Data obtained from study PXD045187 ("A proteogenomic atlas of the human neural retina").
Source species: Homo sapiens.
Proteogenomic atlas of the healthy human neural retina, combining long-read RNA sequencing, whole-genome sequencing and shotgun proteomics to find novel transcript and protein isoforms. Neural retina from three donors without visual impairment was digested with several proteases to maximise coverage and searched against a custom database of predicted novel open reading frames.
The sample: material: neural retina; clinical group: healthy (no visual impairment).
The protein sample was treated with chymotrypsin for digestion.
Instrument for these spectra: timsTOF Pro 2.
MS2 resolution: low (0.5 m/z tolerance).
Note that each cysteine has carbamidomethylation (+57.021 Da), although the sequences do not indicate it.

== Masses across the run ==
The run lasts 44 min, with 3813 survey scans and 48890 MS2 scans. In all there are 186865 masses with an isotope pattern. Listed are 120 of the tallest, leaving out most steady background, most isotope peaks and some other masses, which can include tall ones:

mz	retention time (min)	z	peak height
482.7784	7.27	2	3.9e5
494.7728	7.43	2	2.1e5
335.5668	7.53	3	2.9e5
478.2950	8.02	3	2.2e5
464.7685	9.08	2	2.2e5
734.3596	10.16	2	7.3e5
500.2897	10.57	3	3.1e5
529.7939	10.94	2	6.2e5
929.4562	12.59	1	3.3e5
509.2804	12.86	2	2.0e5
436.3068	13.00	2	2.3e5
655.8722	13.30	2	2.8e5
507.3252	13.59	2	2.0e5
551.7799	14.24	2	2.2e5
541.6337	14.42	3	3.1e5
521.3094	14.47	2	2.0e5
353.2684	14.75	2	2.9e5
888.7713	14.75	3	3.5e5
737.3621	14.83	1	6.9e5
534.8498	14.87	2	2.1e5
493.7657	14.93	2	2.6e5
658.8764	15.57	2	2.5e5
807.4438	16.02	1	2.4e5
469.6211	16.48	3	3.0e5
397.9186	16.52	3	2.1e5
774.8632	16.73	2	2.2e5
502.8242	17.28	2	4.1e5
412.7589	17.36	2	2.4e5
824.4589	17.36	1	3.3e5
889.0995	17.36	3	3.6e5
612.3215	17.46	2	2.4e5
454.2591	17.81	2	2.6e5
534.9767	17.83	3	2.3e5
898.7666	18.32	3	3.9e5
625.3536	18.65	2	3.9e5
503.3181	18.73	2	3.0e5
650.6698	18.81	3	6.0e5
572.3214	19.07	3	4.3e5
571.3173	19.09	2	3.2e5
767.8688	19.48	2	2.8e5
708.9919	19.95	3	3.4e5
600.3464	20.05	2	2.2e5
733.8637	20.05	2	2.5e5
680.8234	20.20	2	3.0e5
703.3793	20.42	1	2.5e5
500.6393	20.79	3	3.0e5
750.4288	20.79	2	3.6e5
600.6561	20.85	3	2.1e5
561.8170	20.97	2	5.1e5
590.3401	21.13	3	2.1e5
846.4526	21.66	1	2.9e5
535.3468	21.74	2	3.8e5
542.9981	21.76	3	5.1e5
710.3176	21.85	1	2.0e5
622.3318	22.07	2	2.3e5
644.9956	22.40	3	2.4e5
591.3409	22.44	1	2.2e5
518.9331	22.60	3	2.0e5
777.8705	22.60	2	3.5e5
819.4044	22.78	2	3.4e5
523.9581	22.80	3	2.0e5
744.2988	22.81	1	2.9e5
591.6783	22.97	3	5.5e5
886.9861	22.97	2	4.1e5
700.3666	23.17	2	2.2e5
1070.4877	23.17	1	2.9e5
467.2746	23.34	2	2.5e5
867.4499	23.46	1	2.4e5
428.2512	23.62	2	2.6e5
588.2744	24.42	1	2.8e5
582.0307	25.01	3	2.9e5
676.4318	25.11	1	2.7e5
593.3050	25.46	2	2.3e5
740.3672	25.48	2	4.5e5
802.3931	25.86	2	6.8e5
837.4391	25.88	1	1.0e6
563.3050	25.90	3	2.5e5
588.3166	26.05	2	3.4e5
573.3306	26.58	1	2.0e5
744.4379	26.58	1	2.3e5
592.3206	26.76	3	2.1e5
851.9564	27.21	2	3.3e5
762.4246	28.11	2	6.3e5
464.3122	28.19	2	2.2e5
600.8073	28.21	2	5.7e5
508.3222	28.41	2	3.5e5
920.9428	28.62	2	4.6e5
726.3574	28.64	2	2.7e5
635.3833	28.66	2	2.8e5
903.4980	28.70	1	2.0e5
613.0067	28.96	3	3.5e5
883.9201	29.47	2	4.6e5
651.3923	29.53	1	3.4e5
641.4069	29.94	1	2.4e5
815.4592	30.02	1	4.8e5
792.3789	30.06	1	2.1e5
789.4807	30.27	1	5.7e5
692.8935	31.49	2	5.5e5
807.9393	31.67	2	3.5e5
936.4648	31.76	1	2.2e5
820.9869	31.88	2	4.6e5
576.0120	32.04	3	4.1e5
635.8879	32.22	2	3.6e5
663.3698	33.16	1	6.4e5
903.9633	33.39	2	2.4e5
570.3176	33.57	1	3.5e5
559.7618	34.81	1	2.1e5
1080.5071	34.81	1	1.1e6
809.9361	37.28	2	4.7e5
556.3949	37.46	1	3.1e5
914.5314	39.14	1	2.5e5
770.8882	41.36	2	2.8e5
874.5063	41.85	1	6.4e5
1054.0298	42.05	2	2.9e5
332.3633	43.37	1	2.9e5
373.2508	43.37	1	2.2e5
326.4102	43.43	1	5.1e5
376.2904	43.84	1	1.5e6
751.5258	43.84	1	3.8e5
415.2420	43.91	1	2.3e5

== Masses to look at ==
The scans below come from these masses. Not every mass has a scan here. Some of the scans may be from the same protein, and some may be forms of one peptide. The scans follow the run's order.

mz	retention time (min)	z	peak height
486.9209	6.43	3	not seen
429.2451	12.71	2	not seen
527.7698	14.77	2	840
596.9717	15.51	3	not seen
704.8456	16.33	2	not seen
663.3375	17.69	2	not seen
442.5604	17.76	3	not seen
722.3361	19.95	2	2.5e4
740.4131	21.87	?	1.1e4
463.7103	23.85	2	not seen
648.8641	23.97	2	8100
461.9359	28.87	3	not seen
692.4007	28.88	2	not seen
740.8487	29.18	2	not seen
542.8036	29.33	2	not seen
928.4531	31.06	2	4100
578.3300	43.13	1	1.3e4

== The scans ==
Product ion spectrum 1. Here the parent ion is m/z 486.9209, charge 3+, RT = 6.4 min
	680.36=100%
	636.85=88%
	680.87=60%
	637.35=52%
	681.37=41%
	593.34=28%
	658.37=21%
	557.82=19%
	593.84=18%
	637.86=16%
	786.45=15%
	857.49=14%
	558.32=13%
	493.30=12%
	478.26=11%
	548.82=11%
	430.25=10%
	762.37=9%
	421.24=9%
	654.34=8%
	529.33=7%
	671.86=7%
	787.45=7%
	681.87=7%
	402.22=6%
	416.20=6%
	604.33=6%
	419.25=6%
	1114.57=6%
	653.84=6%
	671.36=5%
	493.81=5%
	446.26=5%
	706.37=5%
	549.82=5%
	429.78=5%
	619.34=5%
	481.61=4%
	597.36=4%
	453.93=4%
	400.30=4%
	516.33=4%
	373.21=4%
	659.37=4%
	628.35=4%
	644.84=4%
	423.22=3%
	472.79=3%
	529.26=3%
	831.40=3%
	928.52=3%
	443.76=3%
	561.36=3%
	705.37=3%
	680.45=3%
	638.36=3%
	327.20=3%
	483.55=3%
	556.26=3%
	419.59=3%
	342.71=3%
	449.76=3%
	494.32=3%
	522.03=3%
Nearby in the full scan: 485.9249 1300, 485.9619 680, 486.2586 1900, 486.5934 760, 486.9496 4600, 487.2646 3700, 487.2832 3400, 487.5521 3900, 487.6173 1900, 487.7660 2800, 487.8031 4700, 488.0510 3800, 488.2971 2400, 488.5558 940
Possible peptides: {"VSSAEGAAKEEPKR": "90%"}
Fragment annotation:
327.20  b4-H2O
400.30  y3
493.30  y9^2
529.33  y4
548.82  y10-H2O^2
557.82  y10^2
593.34  y11^2
636.85  y12^2
658.37  y5
659.37  y5 iso1
680.36  y13^2
786.45  y6
787.45  y6 iso1
857.49  y7
928.52  y8
1114.57  y10

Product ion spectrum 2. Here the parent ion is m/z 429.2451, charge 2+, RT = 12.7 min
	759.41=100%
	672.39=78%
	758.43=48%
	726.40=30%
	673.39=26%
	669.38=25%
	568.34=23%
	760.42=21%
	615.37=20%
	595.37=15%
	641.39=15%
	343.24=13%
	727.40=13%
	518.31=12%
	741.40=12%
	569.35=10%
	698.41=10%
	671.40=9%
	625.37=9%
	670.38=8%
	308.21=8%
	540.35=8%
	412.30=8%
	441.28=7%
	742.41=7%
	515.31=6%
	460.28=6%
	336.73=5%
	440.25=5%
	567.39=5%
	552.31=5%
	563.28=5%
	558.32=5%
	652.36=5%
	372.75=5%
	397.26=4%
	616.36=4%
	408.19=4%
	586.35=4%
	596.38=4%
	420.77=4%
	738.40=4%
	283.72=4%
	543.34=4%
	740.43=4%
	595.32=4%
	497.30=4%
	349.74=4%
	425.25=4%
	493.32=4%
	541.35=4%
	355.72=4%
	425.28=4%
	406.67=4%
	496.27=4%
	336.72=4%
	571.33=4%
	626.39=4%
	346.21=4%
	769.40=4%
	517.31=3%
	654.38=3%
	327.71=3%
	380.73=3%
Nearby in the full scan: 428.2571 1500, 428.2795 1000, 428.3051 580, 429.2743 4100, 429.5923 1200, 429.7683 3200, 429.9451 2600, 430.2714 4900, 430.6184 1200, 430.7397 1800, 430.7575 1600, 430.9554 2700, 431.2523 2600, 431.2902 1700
Possible peptides: {"VSRPQTGL": "99%"}
Fragment annotation:
343.24  b3
440.25  b4
497.30  y5-H2O
515.31  y5
568.34  b5
569.35  b5 iso1
641.39  a6
652.36  b6-NH3
654.38  y6-NH3
669.38  b6
670.38  b6 iso1
671.40  y6
698.41  a7
726.40  b7
727.40  b7 iso1
740.43  y7-H2O
741.40  y7-NH3
742.41  y7-NH3 iso1
758.43  y7

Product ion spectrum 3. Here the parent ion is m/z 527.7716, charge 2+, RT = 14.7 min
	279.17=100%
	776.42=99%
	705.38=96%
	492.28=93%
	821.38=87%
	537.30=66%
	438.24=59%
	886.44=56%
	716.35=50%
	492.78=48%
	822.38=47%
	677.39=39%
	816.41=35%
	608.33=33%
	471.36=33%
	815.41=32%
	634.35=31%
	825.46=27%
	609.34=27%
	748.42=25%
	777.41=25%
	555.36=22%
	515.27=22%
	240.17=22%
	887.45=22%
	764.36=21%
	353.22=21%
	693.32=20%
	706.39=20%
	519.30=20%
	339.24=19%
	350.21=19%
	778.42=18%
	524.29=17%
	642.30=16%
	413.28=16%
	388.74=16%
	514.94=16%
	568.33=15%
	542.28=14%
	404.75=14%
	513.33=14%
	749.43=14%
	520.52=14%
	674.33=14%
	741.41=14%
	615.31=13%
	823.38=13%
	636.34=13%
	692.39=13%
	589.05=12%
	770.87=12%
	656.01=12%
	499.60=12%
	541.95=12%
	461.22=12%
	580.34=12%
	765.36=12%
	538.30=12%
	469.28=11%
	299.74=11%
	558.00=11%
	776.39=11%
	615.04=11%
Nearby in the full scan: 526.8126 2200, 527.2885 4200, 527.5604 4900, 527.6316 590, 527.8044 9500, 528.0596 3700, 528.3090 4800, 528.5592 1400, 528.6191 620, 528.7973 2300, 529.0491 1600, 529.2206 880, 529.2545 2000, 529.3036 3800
Possible peptides: {"APAVTQHAPY": "90%"}
Fragment annotation:
240.17  b3
279.17  y2
339.24  b4
350.21  y3
469.28  y4-H2O
492.28  y9^2
568.33  b6
615.31  y5
705.38  b7
706.39  b7 iso1
716.35  y6
776.42  b8
777.41  b8 iso1
815.41  y7
886.44  y8
887.45  y8 iso1

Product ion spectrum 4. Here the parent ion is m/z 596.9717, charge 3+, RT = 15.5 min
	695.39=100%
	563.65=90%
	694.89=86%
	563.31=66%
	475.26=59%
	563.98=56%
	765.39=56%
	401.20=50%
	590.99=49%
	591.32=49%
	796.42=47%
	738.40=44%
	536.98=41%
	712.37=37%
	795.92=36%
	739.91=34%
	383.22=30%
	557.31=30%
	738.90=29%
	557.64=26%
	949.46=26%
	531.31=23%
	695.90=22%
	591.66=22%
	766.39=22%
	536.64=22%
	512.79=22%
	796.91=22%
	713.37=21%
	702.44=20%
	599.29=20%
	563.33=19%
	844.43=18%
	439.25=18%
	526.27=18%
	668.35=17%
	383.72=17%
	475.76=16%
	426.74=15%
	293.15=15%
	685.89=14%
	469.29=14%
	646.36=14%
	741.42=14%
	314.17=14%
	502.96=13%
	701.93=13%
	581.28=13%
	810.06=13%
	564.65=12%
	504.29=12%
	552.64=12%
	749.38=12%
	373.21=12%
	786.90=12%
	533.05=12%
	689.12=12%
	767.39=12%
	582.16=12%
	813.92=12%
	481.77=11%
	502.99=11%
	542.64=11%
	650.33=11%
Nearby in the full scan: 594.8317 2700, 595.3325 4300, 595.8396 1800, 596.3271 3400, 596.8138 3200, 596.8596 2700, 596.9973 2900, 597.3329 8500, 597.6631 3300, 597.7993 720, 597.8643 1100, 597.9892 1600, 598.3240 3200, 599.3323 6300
Possible peptides: {"TPDSPTIKPSPAASKEY": "99%"}
Fragment annotation:
293.15  y2-H2O
314.17  b3
383.22  y7^2 or b4-H2O
401.20  b4
426.74  y8^2
439.25  y3
469.29  b9^2
475.26  y9^2
512.79  b10^2
526.27  y4
536.98  b16^3
563.65  y16^3
581.28  b6-H2O
590.99  parent-H2O^3
599.29  b6
646.36  y12^2
650.33  y6-H2O
668.35  y6
694.89  y13^2
712.37  b7
713.37  b7 iso1
738.40  y14^2
739.91  b15^2
765.39  y7
766.39  y7 iso1
795.92  y15^2
844.43  y16^2
949.46  y9

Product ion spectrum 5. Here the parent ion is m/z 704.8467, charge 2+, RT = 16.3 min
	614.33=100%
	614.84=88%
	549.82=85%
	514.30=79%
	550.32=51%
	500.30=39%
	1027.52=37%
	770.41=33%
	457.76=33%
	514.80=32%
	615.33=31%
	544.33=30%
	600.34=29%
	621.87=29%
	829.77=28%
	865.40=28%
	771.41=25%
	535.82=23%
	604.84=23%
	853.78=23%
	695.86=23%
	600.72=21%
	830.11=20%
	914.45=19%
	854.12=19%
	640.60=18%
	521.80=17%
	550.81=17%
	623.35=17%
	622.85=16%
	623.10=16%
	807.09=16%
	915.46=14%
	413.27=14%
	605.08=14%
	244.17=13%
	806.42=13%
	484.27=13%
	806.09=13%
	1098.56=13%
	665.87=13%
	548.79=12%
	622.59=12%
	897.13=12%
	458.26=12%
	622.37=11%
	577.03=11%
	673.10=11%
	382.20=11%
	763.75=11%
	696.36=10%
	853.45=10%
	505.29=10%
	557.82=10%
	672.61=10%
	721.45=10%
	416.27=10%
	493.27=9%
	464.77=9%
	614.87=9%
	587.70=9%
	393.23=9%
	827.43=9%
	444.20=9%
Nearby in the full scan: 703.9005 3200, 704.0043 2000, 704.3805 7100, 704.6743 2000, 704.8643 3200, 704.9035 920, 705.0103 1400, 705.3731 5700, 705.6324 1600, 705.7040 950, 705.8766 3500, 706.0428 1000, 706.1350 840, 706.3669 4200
Possible peptides: {"RKMGAPESGLAEY": "99%"}
Fragment annotation:
382.20  y3
416.27  b3
457.76  b9^2
514.30  b10^2
544.33  b5
549.82  b11^2
614.33  b12^2
623.35  b6-H2O
695.86  parent-H2O^2
770.41  b7
865.40  y8
914.45  b9
915.46  b9 iso1
1027.52  b10
1098.56  b11

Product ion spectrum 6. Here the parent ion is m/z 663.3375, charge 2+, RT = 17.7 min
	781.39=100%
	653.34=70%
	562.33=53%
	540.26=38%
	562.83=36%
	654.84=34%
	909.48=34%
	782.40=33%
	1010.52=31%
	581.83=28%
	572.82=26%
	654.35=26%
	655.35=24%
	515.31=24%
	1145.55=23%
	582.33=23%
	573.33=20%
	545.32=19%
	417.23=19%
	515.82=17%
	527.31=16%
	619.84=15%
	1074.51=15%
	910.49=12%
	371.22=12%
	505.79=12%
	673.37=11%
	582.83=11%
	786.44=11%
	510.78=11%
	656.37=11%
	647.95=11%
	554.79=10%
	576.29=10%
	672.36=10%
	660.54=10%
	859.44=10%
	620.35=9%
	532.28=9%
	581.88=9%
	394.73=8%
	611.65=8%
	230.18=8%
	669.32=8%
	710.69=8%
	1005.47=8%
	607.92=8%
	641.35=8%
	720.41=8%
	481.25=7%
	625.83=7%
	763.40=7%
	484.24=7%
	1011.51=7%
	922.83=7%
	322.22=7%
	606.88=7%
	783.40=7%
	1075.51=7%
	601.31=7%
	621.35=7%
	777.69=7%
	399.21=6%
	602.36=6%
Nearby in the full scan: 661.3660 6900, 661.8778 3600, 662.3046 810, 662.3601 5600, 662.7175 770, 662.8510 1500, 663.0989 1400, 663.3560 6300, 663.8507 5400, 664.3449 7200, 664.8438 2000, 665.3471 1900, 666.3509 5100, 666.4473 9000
Possible peptides: {"SDLTKQISRDY": "99%"}
Fragment annotation:
399.21  b4-H2O
417.23  b4
505.79  y8^2
515.31  b9^2
527.31  b5-H2O
540.26  y4
545.32  b5
562.33  y9^2
572.82  b10^2
619.84  y10^2
653.34  y5
673.37  b6
763.40  y6-H2O
781.39  y6
782.40  y6 iso1
786.44  b7
909.48  y7
910.49  y7 iso1
1010.52  y8

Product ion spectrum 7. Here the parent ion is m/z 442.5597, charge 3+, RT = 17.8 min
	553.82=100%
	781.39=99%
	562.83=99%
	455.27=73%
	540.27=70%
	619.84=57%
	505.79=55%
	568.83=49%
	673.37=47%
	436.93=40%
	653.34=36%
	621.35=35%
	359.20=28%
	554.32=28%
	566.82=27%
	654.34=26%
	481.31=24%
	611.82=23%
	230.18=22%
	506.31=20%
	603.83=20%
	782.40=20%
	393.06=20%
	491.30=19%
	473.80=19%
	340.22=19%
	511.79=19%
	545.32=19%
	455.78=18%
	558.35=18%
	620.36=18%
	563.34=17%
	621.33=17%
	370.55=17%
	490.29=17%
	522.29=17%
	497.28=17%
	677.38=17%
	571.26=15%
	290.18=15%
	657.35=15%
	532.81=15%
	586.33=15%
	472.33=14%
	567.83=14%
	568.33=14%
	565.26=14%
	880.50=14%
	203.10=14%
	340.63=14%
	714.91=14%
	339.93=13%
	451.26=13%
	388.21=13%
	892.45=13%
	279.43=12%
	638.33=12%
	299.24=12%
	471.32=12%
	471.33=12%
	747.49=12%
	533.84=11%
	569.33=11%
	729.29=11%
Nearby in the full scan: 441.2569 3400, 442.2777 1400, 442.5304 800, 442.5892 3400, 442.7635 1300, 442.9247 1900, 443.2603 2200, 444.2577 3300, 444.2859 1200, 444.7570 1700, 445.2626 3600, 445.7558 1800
The same neutral mass as scan 6, at another charge and at about the same time. Recurring here: that scan's b5, b6, y4, y5, y6, y8^2 and y10^2.
Possible peptides: {"SDLTKQISRDY": "99%"}
Fragment annotation:
203.10  b2
436.93  parent-H2O^3
455.27  y7^2
505.79  y8^2
522.29  y4-H2O
540.27  y4
545.32  b5
619.84  y10^2
653.34  y5
673.37  b6
781.39  y6
782.40  y6 iso1

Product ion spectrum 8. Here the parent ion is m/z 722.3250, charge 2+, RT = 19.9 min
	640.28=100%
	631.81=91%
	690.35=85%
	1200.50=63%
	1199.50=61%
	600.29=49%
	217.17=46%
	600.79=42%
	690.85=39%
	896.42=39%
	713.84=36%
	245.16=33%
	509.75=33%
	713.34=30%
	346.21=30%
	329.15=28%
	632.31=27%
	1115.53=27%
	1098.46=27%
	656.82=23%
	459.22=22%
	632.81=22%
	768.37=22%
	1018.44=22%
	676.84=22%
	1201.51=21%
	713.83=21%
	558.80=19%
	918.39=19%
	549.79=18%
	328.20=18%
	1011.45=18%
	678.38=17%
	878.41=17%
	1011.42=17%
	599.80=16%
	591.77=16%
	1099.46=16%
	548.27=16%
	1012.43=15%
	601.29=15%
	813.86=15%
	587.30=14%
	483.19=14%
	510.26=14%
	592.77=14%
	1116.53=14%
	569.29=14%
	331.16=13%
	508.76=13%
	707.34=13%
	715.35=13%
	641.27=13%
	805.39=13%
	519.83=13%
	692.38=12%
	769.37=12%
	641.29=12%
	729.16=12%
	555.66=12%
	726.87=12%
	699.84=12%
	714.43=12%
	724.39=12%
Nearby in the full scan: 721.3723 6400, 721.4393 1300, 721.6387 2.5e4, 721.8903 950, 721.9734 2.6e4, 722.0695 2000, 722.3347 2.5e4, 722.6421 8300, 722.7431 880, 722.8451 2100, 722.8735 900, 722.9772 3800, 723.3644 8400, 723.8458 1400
Possible peptides: {"MLTSDQKPDVM[Oxidation]Y": "99%"}
Fragment annotation:
217.17  a2
245.16  b2
328.20  b3-H2O
329.15  y2
346.21  b3
548.27  b5
600.29  y10^2
631.81  b11^2
640.28  y5
641.27  y5 iso1
656.82  y11^2
713.34  parent-H2O^2
768.37  y6
769.37  y6 iso1
878.41  y7-H2O
896.42  y7
1011.45  y8
1098.46  y9
1099.46  y9 iso1
1115.53  b10
1116.53  b10 iso1
1199.50  y10

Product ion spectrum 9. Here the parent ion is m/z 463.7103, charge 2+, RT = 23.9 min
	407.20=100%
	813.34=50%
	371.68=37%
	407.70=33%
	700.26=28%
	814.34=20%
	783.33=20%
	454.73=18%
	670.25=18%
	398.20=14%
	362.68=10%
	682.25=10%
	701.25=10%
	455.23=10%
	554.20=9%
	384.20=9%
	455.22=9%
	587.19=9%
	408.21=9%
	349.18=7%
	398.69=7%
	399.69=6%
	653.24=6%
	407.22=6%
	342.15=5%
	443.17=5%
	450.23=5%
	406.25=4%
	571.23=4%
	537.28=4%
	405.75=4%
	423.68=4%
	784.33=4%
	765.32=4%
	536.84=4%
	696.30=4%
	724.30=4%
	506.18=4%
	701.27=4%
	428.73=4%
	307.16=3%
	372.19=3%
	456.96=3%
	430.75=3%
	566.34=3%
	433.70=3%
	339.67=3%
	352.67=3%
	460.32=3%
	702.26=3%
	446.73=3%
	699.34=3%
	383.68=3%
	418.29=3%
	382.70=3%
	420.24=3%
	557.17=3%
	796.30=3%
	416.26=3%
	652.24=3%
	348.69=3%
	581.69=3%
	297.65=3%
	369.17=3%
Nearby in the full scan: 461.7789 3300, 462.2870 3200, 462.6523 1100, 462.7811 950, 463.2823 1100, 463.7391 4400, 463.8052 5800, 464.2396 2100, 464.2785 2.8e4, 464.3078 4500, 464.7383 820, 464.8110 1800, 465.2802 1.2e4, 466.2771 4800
Possible peptides: no confident match

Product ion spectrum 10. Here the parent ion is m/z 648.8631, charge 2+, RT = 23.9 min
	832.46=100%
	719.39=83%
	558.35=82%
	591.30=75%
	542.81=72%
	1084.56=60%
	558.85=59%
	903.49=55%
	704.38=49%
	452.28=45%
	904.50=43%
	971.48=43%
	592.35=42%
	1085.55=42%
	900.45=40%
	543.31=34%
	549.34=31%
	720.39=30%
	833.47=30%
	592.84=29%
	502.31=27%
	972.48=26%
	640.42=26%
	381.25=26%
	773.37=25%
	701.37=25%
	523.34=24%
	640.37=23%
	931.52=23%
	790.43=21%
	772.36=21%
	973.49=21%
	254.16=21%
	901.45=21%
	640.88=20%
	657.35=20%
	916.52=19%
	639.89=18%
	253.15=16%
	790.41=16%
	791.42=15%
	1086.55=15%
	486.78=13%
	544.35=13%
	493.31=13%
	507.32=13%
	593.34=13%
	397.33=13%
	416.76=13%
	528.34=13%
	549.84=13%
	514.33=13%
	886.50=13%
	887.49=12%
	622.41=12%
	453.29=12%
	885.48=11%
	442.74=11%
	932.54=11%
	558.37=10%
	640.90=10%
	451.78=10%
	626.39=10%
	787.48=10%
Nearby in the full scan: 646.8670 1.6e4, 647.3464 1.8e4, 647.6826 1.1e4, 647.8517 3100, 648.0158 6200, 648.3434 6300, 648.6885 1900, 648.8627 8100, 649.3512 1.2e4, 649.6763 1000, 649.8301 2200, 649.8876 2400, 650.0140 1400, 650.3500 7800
Possible peptides: {"IVLAKDFEKAY": "99%"}
Fragment annotation:
253.15  y2
381.25  y3
397.33  b4
507.32  b5-H2O
542.81  y9^2
558.35  b10^2
622.41  b6-H2O
639.89  parent-H2O^2
640.42  b6
657.35  y5
772.36  y6
787.48  b7
900.45  y7
901.45  y7 iso1
916.52  b8
971.48  y8
972.48  y8 iso1
1084.56  y9
1085.55  y9 iso1

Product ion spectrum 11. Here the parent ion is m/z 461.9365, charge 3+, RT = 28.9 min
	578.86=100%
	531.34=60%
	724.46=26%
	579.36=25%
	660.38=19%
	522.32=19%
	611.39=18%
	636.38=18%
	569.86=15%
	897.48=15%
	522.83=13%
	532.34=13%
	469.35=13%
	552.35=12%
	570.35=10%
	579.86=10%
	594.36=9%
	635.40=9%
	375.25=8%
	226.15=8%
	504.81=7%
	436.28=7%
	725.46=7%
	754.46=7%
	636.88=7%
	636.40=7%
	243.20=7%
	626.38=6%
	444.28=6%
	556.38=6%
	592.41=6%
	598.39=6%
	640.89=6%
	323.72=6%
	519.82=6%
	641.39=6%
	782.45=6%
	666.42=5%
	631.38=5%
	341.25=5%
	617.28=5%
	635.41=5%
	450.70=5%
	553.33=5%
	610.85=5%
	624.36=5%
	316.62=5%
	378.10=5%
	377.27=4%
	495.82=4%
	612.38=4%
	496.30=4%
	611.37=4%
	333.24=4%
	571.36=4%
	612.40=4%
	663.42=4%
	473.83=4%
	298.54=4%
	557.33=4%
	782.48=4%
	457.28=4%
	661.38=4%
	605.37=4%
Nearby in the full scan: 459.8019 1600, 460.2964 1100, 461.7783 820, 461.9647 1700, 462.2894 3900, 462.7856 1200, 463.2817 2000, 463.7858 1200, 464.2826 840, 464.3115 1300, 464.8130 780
Possible peptides: {"NLLRNIEGVDKL": "99%"}
Fragment annotation:
243.20  y2-NH3
341.25  b3
375.25  y3
444.28  y8^2
457.28  y4-NH3
469.35  a4
522.32  y9^2
531.34  y5
532.34  y5 iso1
569.86  y10-H2O^2
578.86  y10^2
594.36  b5-NH3
611.39  b5
612.38  b5 iso1
635.40  y11^2
660.38  y6
661.38  y6 iso1
724.46  b6
725.46  b6 iso1

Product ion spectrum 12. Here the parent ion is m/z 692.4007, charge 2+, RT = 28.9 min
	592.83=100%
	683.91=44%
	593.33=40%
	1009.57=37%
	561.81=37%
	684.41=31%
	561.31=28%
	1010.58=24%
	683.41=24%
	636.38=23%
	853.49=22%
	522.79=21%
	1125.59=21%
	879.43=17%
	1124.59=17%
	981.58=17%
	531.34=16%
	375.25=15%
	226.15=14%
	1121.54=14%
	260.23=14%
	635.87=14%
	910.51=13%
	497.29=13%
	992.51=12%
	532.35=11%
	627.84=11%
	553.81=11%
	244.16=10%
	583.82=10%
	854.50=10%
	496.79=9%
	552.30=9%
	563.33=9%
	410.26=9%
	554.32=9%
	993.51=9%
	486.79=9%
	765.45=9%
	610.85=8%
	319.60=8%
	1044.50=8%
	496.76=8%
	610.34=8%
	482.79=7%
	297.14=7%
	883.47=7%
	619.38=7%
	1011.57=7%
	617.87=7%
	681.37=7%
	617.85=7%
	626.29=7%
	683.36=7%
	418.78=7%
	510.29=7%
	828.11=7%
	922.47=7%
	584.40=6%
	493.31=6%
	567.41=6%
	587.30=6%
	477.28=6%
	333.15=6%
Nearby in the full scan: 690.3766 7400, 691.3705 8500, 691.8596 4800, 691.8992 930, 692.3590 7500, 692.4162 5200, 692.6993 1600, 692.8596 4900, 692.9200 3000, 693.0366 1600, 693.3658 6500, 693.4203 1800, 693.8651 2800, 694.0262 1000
Possible peptides: {"NLLRNIEGVDKL": "99%"}
Fragment annotation:
260.23  y2
375.25  y3
497.29  b4
531.34  y5
593.33  b5-H2O
683.41  parent-H2O^2
853.49  b7
854.50  b7 iso1
910.51  b8
981.58  a9
992.51  b9-NH3
993.51  b9-NH3 iso1
1009.57  b9
1010.58  b9 iso1
1124.59  b10

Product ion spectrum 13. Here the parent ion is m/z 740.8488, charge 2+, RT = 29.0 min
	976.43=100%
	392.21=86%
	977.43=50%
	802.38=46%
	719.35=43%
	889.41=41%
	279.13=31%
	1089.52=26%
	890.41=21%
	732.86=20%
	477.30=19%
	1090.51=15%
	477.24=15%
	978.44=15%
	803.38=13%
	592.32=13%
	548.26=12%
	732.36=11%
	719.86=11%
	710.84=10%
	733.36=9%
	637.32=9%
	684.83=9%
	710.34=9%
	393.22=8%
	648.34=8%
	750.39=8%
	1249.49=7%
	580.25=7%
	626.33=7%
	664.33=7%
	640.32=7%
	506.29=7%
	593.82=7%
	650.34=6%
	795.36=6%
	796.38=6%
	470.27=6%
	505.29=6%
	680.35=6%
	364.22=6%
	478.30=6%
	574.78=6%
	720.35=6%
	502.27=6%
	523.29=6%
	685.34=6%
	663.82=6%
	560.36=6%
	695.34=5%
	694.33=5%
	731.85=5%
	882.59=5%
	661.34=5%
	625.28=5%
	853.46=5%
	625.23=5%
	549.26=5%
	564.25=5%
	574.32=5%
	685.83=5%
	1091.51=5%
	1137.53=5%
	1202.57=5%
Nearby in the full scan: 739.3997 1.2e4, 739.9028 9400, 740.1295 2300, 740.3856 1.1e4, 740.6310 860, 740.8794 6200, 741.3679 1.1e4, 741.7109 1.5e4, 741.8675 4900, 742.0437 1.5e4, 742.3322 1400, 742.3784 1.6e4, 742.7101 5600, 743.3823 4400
Possible peptides: {"YDLISSPDIHGTY": "99%"}
Fragment annotation:
279.13  b2
364.22  a3
392.21  b3
393.22  b3 iso1
477.24  y4
505.29  b4
564.25  a5
574.32  b5-H2O
592.32  b5
661.34  b6-H2O
731.85  parent-H2O^2
802.38  y7
803.38  y7 iso1
889.41  y8
890.41  y8 iso1
976.43  y9
977.43  y9 iso1
1089.52  y10
1090.51  y10 iso1
1202.57  y11

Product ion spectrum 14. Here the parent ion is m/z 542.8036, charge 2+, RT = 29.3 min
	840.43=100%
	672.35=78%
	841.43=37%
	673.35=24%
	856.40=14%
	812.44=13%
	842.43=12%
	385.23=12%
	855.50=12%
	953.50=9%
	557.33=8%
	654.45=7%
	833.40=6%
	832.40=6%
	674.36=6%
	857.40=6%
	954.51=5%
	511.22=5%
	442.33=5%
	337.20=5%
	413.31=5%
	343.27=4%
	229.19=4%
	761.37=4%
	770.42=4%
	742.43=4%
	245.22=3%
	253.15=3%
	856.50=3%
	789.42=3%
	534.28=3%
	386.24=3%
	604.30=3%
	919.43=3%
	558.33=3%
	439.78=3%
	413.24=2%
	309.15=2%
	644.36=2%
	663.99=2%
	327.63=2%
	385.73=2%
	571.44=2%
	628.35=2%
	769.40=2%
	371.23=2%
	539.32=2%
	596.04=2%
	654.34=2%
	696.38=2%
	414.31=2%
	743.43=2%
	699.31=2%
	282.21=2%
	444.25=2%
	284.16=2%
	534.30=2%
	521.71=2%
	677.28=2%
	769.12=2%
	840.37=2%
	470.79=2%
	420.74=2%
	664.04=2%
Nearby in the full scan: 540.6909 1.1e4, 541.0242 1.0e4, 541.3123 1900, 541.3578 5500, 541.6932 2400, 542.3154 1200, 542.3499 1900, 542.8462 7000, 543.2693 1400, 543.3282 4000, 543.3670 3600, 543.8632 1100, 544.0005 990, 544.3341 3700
Possible peptides: {"RADTLDPALL": "99%"}
Fragment annotation:
245.22  y2
343.27  b3
385.23  b7^2
413.31  y4
444.25  b4
539.32  b5-H2O
557.33  b5
558.33  b5 iso1
644.36  a6
654.34  b6-H2O
672.35  b6
673.35  b6 iso1
742.43  y7
743.43  y7 iso1
769.40  b7
812.44  a8
840.43  b8
841.43  b8 iso1
953.50  b9
954.51  b9 iso1

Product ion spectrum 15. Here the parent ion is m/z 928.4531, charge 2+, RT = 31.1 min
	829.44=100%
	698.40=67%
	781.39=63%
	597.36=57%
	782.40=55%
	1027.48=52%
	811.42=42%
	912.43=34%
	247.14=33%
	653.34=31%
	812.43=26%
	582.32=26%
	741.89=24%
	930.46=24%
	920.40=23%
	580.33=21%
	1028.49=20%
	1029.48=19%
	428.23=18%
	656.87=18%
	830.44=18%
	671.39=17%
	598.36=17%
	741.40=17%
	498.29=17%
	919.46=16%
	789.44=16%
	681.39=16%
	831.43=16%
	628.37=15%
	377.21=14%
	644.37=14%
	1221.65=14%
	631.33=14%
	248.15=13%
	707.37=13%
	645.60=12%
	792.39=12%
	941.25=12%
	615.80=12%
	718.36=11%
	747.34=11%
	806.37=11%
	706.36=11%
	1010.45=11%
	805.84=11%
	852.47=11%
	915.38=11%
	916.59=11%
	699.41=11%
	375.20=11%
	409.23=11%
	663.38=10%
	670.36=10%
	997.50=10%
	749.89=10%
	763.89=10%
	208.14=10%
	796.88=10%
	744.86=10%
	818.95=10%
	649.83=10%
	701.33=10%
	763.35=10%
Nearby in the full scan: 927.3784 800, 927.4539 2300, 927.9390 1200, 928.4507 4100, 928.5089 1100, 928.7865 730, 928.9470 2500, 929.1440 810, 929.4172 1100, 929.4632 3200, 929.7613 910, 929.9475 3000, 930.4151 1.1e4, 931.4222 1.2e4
Possible peptides: {"QIQQVTMPAGQDLAQPM": "99%"}
Fragment annotation:
247.14  y2
375.20  y3
428.23  y4-H2O
498.29  b4
580.33  b5-NH3
597.36  b5
598.36  b5 iso1
670.36  a6
681.39  b6-NH3
698.40  b6
699.41  b6 iso1
811.42  b7-H2O
829.44  b7
830.44  b7 iso1
919.46  parent-H2O^2
930.46  y9
997.50  b9
1010.45  y10-NH3
1027.48  y10
1028.49  y10 iso1

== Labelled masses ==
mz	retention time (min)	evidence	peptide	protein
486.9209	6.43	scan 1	VSSAEGAAKEEPKR	-
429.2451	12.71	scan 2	VSRPQTGL	PSMC4
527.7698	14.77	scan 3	APAVTQHAPY	PRDX3
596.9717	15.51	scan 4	TPDSPTIKPSPAASKEY	PRDX3
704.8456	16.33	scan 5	RKMGAPESGLAEY	FTH1
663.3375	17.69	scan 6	SDLTKQISRDY	PRDX3
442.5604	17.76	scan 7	SDLTKQISRDY	PRDX3
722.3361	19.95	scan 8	MLTSDQKPDVM[Oxidation]Y	PSMC4
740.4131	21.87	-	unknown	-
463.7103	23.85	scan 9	unknown	-
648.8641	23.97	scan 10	IVLAKDFEKAY	PSMC4
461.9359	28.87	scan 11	NLLRNIEGVDKL	PPP1R7
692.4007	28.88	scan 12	NLLRNIEGVDKL	PPP1R7
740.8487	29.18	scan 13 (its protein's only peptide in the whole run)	YDLISSPDIHGTY	SERPINF1 (rests on one peptide)
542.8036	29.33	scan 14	RADTLDPALL	PSMC4
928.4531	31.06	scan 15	QIQQVTMPAGQDLAQPM	NFYC
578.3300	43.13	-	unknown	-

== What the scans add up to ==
- Scans 2, 8, 10 and 14: 4 peptides of 26S proteasome regulatory subunit 6B (PSMC4, P43686). These scans cover residues 20-27, 153-164, 313-322 and 393-403 of its 418 residues.
- Scans 3, 4, 6 and 7: 3 peptides of Thioredoxin-dependent peroxide reductase, mitochondrial (PRDX3, P30048). These scans cover residues 62-71, 162-172 and 234-250 of its 256 residues.